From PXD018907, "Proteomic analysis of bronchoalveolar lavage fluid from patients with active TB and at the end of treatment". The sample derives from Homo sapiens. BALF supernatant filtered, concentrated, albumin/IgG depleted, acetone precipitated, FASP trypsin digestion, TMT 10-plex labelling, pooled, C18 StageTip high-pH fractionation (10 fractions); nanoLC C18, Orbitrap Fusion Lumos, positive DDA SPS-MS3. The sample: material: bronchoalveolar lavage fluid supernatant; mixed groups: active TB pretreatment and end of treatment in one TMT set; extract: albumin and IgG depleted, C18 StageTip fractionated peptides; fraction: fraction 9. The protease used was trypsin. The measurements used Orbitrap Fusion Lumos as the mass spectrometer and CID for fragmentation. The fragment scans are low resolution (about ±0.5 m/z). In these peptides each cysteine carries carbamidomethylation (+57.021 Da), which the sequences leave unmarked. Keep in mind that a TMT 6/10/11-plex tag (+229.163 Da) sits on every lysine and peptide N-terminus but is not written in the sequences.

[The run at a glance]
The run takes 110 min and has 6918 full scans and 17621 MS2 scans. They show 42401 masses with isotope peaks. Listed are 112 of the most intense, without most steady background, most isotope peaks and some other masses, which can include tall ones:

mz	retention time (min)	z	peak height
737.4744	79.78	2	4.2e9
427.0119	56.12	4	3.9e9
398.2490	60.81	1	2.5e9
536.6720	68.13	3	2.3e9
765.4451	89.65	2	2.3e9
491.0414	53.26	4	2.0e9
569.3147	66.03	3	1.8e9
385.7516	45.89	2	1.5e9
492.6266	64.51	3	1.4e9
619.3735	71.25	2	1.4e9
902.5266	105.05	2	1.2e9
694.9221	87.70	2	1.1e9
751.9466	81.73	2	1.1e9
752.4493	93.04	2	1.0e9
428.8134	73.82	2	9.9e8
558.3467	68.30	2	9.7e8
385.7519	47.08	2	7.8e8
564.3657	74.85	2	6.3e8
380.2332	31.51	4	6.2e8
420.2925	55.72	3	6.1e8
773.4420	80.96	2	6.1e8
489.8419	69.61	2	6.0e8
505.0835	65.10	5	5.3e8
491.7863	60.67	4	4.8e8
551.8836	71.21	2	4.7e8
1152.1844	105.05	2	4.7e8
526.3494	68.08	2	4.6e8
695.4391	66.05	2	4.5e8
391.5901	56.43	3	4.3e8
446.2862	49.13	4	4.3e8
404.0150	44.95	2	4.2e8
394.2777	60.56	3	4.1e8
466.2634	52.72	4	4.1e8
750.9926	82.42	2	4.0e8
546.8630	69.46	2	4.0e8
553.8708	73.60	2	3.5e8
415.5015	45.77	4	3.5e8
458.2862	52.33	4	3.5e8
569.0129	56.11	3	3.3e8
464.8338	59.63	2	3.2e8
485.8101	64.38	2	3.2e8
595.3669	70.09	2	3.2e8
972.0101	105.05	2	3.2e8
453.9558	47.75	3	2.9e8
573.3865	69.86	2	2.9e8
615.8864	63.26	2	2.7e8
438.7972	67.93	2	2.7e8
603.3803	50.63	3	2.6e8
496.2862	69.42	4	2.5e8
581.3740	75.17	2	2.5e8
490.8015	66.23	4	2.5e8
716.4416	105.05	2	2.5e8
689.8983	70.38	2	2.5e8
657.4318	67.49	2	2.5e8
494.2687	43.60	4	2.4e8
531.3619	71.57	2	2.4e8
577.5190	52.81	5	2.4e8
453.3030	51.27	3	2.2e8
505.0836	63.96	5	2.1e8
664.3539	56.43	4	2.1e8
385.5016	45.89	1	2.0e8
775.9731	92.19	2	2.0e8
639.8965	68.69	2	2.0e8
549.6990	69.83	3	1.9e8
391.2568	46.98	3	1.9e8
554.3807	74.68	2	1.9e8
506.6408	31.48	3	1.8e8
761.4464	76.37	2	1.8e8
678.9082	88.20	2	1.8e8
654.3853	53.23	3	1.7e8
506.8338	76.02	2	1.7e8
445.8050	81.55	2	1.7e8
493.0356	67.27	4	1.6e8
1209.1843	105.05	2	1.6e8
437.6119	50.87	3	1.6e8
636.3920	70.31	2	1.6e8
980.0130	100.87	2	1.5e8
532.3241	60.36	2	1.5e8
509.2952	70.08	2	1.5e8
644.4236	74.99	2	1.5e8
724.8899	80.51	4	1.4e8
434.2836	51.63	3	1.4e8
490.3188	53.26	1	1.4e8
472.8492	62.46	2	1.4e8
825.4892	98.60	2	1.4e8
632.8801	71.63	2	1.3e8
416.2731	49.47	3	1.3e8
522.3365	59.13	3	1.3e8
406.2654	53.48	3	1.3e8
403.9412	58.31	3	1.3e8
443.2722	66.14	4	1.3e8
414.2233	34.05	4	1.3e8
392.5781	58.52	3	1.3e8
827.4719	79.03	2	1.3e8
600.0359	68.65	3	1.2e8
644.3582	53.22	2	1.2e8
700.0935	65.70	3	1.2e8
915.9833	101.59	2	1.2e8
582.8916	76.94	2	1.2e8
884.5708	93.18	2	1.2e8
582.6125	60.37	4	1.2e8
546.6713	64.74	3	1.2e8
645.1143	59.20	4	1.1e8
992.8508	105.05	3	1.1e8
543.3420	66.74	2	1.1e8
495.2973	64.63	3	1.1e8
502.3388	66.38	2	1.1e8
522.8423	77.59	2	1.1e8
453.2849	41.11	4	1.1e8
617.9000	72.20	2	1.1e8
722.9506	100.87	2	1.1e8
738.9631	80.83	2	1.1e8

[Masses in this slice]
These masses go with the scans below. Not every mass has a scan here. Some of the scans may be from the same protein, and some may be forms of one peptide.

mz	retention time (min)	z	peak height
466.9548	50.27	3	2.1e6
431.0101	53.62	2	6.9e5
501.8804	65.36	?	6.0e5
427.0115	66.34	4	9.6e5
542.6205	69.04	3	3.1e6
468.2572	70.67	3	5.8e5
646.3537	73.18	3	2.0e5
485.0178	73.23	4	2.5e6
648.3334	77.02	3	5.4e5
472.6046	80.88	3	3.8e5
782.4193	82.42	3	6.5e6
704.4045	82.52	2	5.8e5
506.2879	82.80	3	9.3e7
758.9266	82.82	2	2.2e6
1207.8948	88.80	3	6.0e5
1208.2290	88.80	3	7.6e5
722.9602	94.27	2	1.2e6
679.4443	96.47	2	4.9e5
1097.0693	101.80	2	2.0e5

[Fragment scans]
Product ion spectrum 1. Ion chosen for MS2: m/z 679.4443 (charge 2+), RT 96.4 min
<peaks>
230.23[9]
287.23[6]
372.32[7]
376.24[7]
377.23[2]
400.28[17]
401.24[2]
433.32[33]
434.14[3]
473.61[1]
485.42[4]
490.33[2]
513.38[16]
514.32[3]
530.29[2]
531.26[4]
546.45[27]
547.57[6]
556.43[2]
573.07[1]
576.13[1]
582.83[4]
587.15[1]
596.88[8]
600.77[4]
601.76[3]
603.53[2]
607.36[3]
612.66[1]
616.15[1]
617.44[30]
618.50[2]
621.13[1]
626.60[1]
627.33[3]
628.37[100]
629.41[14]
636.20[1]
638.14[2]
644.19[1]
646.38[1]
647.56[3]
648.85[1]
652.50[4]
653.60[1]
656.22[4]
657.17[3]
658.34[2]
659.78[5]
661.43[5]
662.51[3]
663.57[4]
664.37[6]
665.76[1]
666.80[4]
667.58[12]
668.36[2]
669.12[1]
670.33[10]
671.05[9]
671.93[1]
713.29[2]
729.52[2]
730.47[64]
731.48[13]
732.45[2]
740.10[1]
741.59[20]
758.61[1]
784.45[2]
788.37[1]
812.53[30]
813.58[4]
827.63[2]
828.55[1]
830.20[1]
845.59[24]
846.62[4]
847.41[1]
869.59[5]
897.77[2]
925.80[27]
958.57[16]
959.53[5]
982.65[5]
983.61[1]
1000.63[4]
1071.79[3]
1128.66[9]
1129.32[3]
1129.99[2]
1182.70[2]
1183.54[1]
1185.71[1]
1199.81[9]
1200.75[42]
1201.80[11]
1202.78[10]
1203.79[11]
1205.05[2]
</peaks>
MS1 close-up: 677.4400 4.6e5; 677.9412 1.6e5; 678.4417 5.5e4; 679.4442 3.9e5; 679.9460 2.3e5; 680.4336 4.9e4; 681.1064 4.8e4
Call: GLLDLALGK (99%)
Identified fragments:
376.24 → y_1
433.32 → y_2
546.45 → y_3
617.44 → y_4
730.47 → y_5
845.59 → y_6
958.57 → y_7
1071.79 → y_8
287.23 → b_1
400.28 → b_2
513.38 → b_3
628.37 → b_4
741.59 → b_5
812.53 → b_6
982.65 → b_8
372.32 → a_2
485.42 → a_3
670.33 → precursor-H2O++
377.23 → y_1 isotope
401.24 → b_2 isotope
434.14 → y_2 isotope
514.32 → b_3 isotope
547.57 → y_3 isotope
618.50 → y_4 isotope
629.41 → b_4 isotope
731.48 → y_5 isotope
813.58 → b_6 isotope
846.62 → y_6 isotope
959.53 → y_7 isotope
983.61 → b_8 isotope

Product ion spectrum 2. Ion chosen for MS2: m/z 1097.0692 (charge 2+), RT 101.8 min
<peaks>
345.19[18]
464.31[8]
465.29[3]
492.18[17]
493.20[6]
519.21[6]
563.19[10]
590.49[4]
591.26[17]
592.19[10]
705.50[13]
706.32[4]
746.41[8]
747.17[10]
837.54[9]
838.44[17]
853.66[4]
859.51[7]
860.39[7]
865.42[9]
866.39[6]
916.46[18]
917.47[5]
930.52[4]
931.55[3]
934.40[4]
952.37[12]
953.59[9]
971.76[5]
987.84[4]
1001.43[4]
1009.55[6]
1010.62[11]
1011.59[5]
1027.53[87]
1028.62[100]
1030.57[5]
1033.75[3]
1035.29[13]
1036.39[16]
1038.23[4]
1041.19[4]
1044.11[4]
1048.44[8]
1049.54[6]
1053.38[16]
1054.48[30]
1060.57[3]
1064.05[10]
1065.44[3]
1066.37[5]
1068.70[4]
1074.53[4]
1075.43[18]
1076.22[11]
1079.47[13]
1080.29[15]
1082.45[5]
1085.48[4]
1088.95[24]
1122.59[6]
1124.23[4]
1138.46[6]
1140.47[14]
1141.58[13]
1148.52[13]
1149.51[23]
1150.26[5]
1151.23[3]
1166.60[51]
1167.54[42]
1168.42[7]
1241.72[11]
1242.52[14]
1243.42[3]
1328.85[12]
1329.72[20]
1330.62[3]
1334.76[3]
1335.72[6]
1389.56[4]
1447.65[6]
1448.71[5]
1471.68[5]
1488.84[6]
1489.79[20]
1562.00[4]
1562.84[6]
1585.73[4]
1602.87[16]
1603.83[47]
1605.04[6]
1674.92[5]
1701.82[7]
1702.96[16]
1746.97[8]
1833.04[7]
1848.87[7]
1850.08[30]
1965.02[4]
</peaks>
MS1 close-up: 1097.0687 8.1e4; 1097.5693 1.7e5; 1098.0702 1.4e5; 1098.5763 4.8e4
Call: DFVNCSTLPALNLASWR (99%)
Identified fragments:
519.21 → y_4
746.41 → y_6
859.51 → y_7
930.52 → y_8
1027.53 → y_9
1140.47 → y_10
1241.72 → y_11
1328.85 → y_12
1488.84 → y_13
1602.87 → y_14
1701.82 → y_15
1848.87 → y_16
345.19 → b_1
492.18 → b_2
591.26 → b_3
705.50 → b_4
865.42 → b_5
952.37 → b_6
1053.38 → b_7
1166.60 → b_8
1334.76 → b_10
1447.65 → b_11
1674.92 → b_13
1833.04 → b_15
1009.55 → y_9-H2O
1010.62 → y_9-NH3
1122.59 → y_10-H2O
1471.68 → y_13-NH3
1585.73 → y_14-NH3
934.40 → b_6-H2O
1035.29 → b_7-H2O
1036.39 → b_7-NH3
1148.52 → b_8-H2O
1149.51 → b_8-NH3
464.31 → a_2
563.19 → a_3
837.54 → a_5
493.20 → b_2 isotope
706.32 → b_4 isotope
866.39 → b_5 isotope
1011.59 → y_9-NH3 isotope
1167.54 → b_8 isotope
1448.71 → b_11 isotope

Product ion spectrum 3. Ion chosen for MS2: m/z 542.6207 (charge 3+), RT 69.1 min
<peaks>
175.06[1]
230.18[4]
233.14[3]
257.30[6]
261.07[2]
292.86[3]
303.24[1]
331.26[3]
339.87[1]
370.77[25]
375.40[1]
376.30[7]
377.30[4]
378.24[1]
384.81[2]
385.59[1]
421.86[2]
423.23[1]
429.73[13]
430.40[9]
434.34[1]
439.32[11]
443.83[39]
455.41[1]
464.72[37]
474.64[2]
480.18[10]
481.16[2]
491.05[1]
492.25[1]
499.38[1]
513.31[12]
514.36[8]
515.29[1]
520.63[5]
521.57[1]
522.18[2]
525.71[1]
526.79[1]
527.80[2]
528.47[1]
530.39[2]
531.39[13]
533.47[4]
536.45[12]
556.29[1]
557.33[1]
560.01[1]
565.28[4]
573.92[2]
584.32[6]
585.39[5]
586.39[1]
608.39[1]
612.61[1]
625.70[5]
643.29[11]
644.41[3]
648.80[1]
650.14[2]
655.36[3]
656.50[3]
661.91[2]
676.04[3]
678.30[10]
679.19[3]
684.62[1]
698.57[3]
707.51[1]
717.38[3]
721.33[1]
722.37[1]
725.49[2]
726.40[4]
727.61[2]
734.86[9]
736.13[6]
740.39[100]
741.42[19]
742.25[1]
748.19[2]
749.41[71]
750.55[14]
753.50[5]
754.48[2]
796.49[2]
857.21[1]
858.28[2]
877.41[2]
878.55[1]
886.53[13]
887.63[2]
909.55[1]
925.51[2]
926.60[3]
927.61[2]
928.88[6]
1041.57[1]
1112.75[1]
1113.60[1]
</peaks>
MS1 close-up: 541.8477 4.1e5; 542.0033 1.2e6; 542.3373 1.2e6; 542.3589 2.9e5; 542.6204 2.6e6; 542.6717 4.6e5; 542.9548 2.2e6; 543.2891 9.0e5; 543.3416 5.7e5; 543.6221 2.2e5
Call: GFMLAHPYGFTR (99%)
Identified fragments:
480.18 → y_4
643.29 → y_5
740.39 → y_6
370.77 → y_6++
877.41 → y_7
439.32 → y_7++
531.39 → y_9++
565.28 → b_3
678.30 → b_4
749.41 → b_5
886.53 → b_6
443.83 → b_6++
573.92 → b_8++
676.04 → b_10++
726.40 → b_11++
430.40 → y_7-H2O++
717.38 → b_11-H2O++
481.16 → y_4 isotope
644.41 → y_5 isotope
679.19 → b_4 isotope
741.42 → y_6 isotope
750.55 → b_5 isotope
878.55 → y_7 isotope
887.63 → b_6 isotope

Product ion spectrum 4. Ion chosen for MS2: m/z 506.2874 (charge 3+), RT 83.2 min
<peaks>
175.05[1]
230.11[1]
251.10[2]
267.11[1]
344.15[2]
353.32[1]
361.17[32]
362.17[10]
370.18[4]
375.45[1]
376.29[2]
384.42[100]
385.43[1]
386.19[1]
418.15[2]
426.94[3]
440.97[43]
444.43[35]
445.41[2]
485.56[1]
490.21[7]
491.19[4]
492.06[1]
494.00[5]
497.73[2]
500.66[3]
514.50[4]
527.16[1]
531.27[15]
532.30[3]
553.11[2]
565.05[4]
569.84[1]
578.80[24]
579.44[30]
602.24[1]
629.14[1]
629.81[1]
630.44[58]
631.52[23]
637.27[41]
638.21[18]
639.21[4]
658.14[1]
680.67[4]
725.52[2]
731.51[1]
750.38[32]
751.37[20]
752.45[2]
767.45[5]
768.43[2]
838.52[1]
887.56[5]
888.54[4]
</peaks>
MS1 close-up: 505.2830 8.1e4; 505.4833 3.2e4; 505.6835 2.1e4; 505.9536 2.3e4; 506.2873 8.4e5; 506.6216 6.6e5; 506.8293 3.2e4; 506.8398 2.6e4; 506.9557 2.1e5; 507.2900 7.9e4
Call: TSIVHLFEWR (99%)
Identified fragments:
361.17 → y_2
490.21 → y_3
637.27 → y_4
750.38 → y_5
887.56 → y_6
444.43 → y_6++
494.00 → y_7++
418.15 → b_2
531.27 → b_3
630.44 → b_4
767.45 → b_5
384.42 → b_5++
440.97 → b_6++
514.50 → b_7++
578.80 → b_8++
362.17 → y_2 isotope
532.30 → b_3 isotope
631.52 → b_4 isotope
638.21 → y_4 isotope
751.37 → y_5 isotope
768.43 → b_5 isotope

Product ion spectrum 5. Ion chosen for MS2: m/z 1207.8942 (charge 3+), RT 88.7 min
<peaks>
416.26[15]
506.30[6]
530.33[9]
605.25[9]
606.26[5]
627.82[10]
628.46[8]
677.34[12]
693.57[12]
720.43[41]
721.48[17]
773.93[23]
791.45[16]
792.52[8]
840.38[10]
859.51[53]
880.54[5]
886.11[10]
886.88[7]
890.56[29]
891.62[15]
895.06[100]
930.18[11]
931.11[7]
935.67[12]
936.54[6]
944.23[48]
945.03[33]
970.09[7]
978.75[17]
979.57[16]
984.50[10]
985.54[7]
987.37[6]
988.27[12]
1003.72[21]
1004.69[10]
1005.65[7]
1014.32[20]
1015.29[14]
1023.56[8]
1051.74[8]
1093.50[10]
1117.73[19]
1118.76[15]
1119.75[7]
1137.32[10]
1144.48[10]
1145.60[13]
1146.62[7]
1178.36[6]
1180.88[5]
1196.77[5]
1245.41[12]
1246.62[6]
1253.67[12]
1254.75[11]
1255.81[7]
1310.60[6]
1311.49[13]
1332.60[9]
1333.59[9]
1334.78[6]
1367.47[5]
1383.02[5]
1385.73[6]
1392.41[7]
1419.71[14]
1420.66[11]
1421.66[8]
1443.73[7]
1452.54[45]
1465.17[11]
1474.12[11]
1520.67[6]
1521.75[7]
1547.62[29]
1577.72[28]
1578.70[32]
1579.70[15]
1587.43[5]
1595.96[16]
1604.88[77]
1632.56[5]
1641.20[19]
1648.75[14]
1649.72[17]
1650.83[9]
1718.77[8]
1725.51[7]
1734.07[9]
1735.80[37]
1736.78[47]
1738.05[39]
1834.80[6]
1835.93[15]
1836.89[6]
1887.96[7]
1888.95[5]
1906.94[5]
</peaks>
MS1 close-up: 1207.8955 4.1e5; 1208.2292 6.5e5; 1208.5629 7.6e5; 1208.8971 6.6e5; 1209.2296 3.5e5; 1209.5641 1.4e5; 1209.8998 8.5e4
Call: IYVDAVINHMCGNAVSAGTSSTCGSYFNPGSR (99%)
Identified fragments:
416.26 → y_4
530.33 → y_5
677.34 → y_6
840.38 → y_7
984.50 → y_9
1144.48 → y_10
1332.60 → y_12
1419.71 → y_13
1520.67 → y_14
1577.72 → y_15
1648.75 → y_16
1735.80 → y_17
1834.80 → y_18
506.30 → b_2
720.43 → b_4
791.45 → b_5
890.56 → b_6
1003.72 → b_7
1117.73 → b_8
627.82 → b_9++
1385.73 → b_10
693.57 → b_10++
944.23 → b_15++
1051.74 → b_18++
1145.60 → b_20++
1718.77 → y_17-NH3
1887.96 → y_19-H2O
978.75 → b_16-H2O++
721.48 → b_4 isotope
792.52 → b_5 isotope
891.62 → b_6 isotope
985.54 → y_9 isotope
1004.69 → b_7 isotope
1118.76 → b_8 isotope
1333.59 → y_12 isotope
1420.66 → y_13 isotope
1521.75 → y_14 isotope
1578.70 → y_15 isotope
1736.78 → y_17 isotope
1888.95 → y_19-H2O isotope

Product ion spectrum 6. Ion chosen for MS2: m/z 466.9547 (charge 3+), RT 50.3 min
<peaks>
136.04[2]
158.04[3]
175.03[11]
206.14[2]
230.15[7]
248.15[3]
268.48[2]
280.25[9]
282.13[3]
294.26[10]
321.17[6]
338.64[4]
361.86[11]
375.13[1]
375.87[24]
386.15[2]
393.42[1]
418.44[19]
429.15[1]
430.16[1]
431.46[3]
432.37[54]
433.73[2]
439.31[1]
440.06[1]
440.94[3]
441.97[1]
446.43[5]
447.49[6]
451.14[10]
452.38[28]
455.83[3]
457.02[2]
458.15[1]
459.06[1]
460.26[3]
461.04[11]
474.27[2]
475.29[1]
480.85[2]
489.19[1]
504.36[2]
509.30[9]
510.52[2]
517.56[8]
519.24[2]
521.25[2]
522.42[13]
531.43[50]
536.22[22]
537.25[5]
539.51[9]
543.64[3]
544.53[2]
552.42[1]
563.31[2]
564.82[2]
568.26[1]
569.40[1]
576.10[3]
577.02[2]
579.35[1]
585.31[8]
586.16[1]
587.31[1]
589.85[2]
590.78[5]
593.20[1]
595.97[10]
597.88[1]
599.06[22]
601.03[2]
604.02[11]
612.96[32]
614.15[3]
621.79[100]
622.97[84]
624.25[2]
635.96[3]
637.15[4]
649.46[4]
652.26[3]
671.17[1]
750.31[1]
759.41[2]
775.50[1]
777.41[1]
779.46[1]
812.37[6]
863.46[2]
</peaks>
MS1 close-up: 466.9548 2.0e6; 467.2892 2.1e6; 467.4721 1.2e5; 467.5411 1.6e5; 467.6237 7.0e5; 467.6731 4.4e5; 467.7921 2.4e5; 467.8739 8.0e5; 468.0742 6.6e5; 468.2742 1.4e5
Call: KYLPTYR (99%)
Identified fragments:
175.03 → y_1
536.22 → y_4
649.46 → y_5
812.37 → y_6
294.26 → b_1++
375.87 → b_2++
432.37 → b_3++
480.85 → b_4++
531.43 → b_5++
612.96 → b_6++
321.17 → y_2-NH3
522.42 → b_5-H2O++
604.02 → b_6-H2O++
461.04 → precursor-H2O+++
537.25 → y_4 isotope

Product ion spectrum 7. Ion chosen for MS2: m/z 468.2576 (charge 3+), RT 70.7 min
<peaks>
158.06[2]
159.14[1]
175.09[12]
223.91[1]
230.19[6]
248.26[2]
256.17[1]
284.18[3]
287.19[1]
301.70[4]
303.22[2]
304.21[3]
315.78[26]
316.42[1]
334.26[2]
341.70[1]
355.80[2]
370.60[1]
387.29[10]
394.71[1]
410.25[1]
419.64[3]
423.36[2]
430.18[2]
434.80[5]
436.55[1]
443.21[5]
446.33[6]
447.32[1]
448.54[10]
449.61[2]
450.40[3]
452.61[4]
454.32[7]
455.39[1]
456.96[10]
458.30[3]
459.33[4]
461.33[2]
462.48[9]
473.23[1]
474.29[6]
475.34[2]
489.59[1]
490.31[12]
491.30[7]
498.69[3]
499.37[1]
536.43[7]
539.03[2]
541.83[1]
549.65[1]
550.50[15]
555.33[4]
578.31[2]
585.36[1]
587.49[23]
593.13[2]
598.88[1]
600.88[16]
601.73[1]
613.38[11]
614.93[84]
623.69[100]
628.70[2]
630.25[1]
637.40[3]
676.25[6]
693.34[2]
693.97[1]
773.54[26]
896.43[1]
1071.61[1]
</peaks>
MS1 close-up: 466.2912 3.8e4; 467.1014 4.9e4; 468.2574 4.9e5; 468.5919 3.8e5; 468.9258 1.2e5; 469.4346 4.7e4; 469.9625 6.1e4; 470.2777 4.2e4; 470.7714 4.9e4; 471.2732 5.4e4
Call: PFRPWWER (99%)
Identified fragments:
175.09 → y_1
304.21 → y_2
490.31 → y_3
676.25 → y_4
773.54 → y_5
387.29 → y_5++
474.29 → b_2
315.78 → b_3++
550.50 → b_6++
614.93 → b_7++
613.38 → b_3-NH3
448.54 → b_5-H2O++
446.33 → a_2
462.48 → precursor-H2O+++
475.34 → b_2 isotope

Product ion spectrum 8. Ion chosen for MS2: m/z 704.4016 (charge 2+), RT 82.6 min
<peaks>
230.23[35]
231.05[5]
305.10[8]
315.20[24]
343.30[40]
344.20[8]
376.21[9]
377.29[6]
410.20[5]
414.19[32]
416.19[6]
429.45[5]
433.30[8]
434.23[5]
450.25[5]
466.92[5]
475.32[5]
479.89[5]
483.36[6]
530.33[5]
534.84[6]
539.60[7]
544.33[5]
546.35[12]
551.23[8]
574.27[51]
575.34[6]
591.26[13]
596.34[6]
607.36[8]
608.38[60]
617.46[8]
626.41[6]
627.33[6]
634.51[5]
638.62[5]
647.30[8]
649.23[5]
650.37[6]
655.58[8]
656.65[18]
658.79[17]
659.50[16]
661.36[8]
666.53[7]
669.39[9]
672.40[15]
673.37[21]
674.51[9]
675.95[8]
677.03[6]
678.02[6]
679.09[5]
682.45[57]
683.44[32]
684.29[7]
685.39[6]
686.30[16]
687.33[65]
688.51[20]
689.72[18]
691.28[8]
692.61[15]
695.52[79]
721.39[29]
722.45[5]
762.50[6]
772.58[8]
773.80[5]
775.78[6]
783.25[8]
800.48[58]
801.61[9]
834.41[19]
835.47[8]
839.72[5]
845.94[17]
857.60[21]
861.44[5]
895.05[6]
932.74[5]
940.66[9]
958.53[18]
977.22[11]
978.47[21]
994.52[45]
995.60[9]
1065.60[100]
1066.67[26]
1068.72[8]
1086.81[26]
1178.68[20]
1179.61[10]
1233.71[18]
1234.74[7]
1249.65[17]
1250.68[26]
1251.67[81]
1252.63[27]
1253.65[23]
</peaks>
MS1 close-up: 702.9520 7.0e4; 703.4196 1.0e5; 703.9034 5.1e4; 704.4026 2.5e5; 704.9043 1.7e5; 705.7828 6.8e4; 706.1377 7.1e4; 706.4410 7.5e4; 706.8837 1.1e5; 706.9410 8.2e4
Call: LACIIGTQFR (99%)
Identified fragments:
450.25 → y_3
551.23 → y_4
608.38 → y_5
721.39 → y_6
834.41 → y_7
994.52 → y_8
1065.60 → y_9
343.30 → b_1
414.19 → b_2
574.27 → b_3
687.33 → b_4
800.48 → b_5
857.60 → b_6
958.53 → b_7
1086.81 → b_8
1233.71 → b_9
433.30 → y_3-NH3
591.26 → y_5-NH3
669.39 → b_4-H2O
940.66 → b_7-H2O
1068.72 → b_8-H2O
315.20 → a_1
546.35 → a_3
659.50 → a_4
695.52 → precursor-H2O++
575.34 → b_3 isotope
688.51 → b_4 isotope
722.45 → y_6 isotope
801.61 → b_5 isotope
835.47 → y_7 isotope
995.60 → y_8 isotope
1066.67 → y_9 isotope
1234.74 → b_9 isotope

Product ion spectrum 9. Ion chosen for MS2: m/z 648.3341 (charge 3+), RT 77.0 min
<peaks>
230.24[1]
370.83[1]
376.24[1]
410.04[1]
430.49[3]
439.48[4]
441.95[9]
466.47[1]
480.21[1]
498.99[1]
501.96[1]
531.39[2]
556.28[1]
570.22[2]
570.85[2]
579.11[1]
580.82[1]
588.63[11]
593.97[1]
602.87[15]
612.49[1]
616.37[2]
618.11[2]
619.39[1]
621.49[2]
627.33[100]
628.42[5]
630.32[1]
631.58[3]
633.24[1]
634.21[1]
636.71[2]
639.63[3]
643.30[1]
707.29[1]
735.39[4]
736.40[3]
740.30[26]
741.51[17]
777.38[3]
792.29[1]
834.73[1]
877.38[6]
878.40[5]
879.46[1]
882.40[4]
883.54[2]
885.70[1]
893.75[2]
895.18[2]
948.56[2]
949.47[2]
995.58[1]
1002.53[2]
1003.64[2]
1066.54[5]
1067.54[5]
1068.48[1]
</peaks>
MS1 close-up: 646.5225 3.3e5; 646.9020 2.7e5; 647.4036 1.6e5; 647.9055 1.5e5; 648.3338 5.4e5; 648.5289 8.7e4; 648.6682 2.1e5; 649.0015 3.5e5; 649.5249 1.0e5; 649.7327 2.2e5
Against scan 3, the neutral mass is about 317.14 Da heavier. Recurring here: that scan's y_6, y_7 and y_7++. Moved by the same mass: that scan's b_3 to 882.40 (b_6 here), b_5 to 1066.54 (b_8 here).
Call: MAVGFM(+15.99)LAHPYGFTR (95%)
Identified fragments:
740.30 → y_6
877.38 → y_7
439.48 → y_7++
735.39 → b_5
882.40 → b_6
441.95 → b_6++
1066.54 → b_8
570.22 → b_4-H2O
883.54 → b_6 isotope

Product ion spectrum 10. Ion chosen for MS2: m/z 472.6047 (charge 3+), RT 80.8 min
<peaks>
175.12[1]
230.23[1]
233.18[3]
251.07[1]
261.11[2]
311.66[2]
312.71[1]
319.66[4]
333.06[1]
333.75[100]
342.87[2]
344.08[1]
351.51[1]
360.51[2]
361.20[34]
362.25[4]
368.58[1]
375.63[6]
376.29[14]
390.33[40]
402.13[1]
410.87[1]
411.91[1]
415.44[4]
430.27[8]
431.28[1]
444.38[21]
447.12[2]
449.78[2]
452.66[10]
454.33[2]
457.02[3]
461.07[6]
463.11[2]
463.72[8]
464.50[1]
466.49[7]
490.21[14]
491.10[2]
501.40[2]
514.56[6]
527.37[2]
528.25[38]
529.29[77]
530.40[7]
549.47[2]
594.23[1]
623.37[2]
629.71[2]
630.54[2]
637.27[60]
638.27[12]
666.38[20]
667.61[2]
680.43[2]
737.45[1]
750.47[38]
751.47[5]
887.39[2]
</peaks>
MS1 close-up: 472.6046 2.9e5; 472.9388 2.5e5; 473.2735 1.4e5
Compared with scan 4, this peptide measures about 101.05 Da lighter. The peaks in common include that scan's y_2, y_3, y_4, y_5 and y_6++. Moved by the same mass, divided by the ion's charge: scan 4's b_3 to 430.27 (b_2 here), b_4 to 529.29 (b_3 here), b_5 to 666.38 (b_4 here), b_5++ to 333.75 (b_4++ here), b_6++ to 390.33 (b_5++ here).
Call: SIVHLFEWR (99%)
Identified fragments:
361.20 → y_2
490.21 → y_3
637.27 → y_4
750.47 → y_5
375.63 → y_5++
444.38 → y_6++
430.27 → b_2
529.29 → b_3
666.38 → b_4
333.75 → b_4++
390.33 → b_5++
463.72 → b_6++
528.25 → b_7++
501.40 → a_3
362.25 → y_2 isotope
431.28 → b_2 isotope
491.10 → y_3 isotope
530.40 → b_3 isotope
638.27 → y_4 isotope
751.47 → y_5 isotope

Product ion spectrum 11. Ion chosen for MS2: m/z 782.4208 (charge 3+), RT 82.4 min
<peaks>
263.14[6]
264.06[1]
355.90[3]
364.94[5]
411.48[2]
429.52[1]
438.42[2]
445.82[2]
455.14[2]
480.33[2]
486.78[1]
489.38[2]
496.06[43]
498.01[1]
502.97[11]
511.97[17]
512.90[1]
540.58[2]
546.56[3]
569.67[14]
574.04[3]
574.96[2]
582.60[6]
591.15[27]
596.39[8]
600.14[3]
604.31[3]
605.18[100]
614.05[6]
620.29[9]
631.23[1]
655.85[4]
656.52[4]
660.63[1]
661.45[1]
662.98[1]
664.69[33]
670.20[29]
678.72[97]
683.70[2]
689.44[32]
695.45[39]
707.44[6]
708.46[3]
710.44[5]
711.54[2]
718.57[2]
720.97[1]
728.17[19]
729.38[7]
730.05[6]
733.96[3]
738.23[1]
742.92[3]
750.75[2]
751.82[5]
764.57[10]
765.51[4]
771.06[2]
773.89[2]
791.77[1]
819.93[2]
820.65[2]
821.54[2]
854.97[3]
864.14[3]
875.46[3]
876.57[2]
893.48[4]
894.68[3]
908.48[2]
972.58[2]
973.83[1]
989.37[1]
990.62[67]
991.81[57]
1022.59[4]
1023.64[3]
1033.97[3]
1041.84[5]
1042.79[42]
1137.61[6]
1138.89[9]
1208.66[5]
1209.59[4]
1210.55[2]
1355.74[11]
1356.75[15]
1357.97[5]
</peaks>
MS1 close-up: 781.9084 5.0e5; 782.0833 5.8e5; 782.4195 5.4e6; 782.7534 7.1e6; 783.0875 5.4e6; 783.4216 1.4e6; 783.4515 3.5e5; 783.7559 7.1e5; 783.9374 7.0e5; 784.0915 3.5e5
Call: LHNLNSNWFPEGSKPF (99%)
Identified fragments:
263.14 → y_2
620.29 → y_3
764.57 → y_5
893.48 → y_6
990.62 → y_7
496.06 → y_7++
1137.61 → y_8
569.67 → y_8++
480.33 → b_2
1022.59 → b_7
511.97 → b_7++
1208.66 → b_8
605.18 → b_8++
1355.74 → b_9
678.72 → b_9++
695.45 → b_14+++
875.46 → y_6-H2O
502.97 → b_7-H2O++
689.44 → b_4-H2O or y_4-H2O
765.51 → y_5 isotope
1023.64 → b_7 isotope
1209.59 → b_8 isotope

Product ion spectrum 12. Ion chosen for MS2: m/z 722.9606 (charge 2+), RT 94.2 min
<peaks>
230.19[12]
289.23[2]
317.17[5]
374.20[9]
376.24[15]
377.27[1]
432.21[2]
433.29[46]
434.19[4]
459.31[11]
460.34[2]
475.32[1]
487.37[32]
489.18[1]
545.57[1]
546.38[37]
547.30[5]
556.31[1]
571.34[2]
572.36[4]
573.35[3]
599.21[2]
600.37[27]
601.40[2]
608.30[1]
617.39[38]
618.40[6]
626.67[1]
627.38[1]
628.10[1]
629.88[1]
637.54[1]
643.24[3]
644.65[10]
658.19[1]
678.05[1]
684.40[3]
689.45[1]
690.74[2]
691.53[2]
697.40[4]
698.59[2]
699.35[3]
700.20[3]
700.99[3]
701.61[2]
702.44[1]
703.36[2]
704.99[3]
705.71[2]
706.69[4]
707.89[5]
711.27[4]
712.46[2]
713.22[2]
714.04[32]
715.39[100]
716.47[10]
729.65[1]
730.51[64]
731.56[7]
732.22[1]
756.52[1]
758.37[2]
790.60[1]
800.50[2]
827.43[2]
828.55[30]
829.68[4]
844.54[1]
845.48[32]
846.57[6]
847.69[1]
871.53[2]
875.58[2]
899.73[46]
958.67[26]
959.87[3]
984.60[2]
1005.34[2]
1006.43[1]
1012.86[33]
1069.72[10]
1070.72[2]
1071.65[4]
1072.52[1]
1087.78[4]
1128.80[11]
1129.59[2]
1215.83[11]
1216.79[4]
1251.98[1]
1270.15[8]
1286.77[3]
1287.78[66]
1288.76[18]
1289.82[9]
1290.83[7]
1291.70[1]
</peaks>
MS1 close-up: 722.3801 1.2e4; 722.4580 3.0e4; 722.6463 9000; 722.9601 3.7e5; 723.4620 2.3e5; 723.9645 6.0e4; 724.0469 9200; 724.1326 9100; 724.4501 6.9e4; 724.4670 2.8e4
Against scan 1, the neutral mass is about 87.03 Da heavier. Shared peaks include scan 1's y_1, y_2, y_3, y_4, y_5, y_6, y_7 and y_8. Shifted by that mass: scan 1's b_1 to 374.20 (b_2 here), b_2 to 487.37 (b_3 here), b_3 to 600.37 (b_4 here), b_4 to 715.39 (b_5 here), b_5 to 828.55 (b_6 here).
Call: SGLLDLALGK (99%)
Identified fragments:
376.24 → y_1
433.29 → y_2
546.38 → y_3
617.39 → y_4
730.51 → y_5
845.48 → y_6
958.67 → y_7
1071.65 → y_8
1128.80 → y_9
317.17 → b_1
374.20 → b_2
487.37 → b_3
600.37 → b_4
715.39 → b_5
828.55 → b_6
899.73 → b_7
1069.72 → b_9
697.40 → b_5-H2O
459.31 → a_3
572.36 → a_4
871.53 → a_7
984.60 → a_8
714.04 → precursor-H2O++
377.27 → y_1 isotope
434.19 → y_2 isotope
547.30 → y_3 isotope
601.40 → b_4 isotope
618.40 → y_4 isotope
698.59 → b_5-H2O isotope
716.47 → b_5 isotope
731.56 → y_5 isotope
829.68 → b_6 isotope
846.57 → y_6 isotope
959.87 → y_7 isotope
1070.72 → b_9 isotope
1072.52 → y_8 isotope

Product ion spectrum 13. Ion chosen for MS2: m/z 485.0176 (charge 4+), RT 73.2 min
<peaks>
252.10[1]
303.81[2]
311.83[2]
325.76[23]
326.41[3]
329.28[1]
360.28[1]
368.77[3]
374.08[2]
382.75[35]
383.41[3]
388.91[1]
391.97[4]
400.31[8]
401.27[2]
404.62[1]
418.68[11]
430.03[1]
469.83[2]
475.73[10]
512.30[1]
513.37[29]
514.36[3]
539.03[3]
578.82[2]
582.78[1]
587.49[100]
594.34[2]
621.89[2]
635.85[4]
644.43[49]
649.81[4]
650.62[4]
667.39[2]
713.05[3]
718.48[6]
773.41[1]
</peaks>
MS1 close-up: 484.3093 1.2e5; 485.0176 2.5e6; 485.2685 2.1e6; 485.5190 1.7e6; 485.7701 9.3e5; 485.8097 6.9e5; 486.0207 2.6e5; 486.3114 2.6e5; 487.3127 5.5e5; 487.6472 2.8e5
Call: VAIHNPFRPWWER (99%)
Identified fragments:
539.03 → y_7++
587.49 → y_8++
391.97 → y_8+++
644.43 → y_9++
713.05 → y_10++
475.73 → y_10+++
400.31 → b_2
513.37 → b_3
650.62 → b_4
325.76 → b_4++
382.75 → b_5++
401.27 → b_2 isotope
514.36 → b_3 isotope

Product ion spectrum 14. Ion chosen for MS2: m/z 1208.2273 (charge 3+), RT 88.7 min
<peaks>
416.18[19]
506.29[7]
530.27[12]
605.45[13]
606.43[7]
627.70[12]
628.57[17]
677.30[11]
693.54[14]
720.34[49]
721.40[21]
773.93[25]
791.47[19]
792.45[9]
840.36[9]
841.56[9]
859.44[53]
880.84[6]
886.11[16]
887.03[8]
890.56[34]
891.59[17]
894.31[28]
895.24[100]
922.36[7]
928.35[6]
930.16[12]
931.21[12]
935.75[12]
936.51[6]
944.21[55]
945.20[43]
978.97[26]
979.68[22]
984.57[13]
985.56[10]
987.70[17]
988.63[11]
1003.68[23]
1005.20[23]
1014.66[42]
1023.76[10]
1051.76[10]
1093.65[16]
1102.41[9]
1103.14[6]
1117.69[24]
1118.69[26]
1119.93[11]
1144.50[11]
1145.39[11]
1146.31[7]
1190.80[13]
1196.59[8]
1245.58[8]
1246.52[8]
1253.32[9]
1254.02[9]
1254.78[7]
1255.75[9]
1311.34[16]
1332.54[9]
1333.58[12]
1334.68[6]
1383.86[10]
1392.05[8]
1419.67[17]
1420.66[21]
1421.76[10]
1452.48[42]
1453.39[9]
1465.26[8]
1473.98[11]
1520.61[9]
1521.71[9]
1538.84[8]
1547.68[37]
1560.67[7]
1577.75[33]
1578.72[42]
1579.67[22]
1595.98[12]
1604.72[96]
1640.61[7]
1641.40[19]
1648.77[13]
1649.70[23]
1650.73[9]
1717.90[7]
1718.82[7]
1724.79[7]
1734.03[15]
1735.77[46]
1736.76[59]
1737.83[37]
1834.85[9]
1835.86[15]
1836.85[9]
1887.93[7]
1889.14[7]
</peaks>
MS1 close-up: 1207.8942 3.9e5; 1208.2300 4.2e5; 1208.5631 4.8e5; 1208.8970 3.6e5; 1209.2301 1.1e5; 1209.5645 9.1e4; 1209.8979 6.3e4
Compared with scan 5, the neutral mass is about 1.00 Da heavier. Recurring here: that scan's y_10, y_12, y_13, y_14, y_15, y_16, y_17 and y_18.
Call: IYVDAVIN(+0.98)HMCGNAVSAGTSSTCGSYFNPGSR (55%); else IYVDAVINHMCGN(+0.98)AVSAGTSSTCGSYFNPGSR (40%)
Identified fragments (first sequence):
416.18 → y_4
530.27 → y_5
677.30 → y_6
840.36 → y_7
984.57 → y_9
1144.50 → y_10
1245.58 → y_11
1332.54 → y_12
1419.67 → y_13
1520.61 → y_14
1577.75 → y_15
1648.77 → y_16
1735.77 → y_17
1834.85 → y_18
1253.32 → y_24++
1452.48 → y_28++
1640.61 → y_31++
506.29 → b_2
605.45 → b_3
720.34 → b_4
791.47 → b_5
890.56 → b_6
1003.68 → b_7
1118.69 → b_8
1255.75 → b_9
628.57 → b_9++
773.93 → b_11++
1717.90 → b_13
859.44 → b_13++
895.24 → b_14++
1887.93 → b_15
1023.76 → b_17++
1392.05 → b_25++
1473.98 → b_26++
1547.68 → b_27++
1724.79 → b_31++
1560.67 → y_15-NH3
1014.66 → b_17-H2O++
1093.65 → b_19-H2O++
1311.34 → b_23-H2O++
721.40 → b_4 isotope
792.45 → b_5 isotope
891.59 → b_6 isotope
985.56 → y_9 isotope
1246.52 → y_11 isotope
1521.71 → y_14 isotope
1718.82 → b_13 isotope
1736.76 → y_17 isotope

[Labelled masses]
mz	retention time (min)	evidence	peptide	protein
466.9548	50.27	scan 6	KYLPTYR	MPO
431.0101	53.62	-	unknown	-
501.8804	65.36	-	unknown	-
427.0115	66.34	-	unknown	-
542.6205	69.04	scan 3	GFMLAHPYGFTR	AMY1A (or a close relative)
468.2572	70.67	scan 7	PFRPWWER	AMY1A (or a close relative)
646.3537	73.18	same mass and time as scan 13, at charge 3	VAIHNPFRPWWER	AMY1A (or a close relative)
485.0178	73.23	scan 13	VAIHNPFRPWWER	AMY1A (or a close relative)
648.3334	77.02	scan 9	MAVGFM(+15.99)LAHPYGFTR	AMY1A (or a close relative)
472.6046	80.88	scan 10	SIVHLFEWR	AMY1A (or a close relative)
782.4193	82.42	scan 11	LHNLNSNWFPEGSKPF	AMY1A
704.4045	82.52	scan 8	LACIIGTQFR	MPO
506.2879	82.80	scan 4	TSIVHLFEWR	AMY1A (or a close relative)
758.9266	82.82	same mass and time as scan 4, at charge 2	TSIVHLFEWR	AMY1A (or a close relative)
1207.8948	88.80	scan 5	IYVDAVINHMCGNAVSAGTSSTCGSYFNPGSR	AMY1A (or a close relative)
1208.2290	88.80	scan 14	IYVDAVIN(+0.98)HMCGNAVSAGTSSTCGSYFNPGSR (site uncertain)	AMY1A (or a close relative)
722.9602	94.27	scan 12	SGLLDLALGK	AMY1A
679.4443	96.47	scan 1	GLLDLALGK	AMY1A
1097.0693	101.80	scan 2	DFVNCSTLPALNLASWR	MPO

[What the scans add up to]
- Scans 1, 3, 4, 5, 7, 9, 10, 11, 12, 13 and 14: 10 peptides of Alpha-amylase 1A (AMY1A, P0DUB6). These scans cover residues 26-35, 64-76, 108-139, 178-187, 229-244 and 338-352 of its 511 residues. 7 of the peptides could also come from a close relative.
- Scans 2, 6 and 8: 3 peptides of Myeloperoxidase (MPO, P05164). These scans cover residues 474-480, 661-670 and 726-742 of its 745 residues.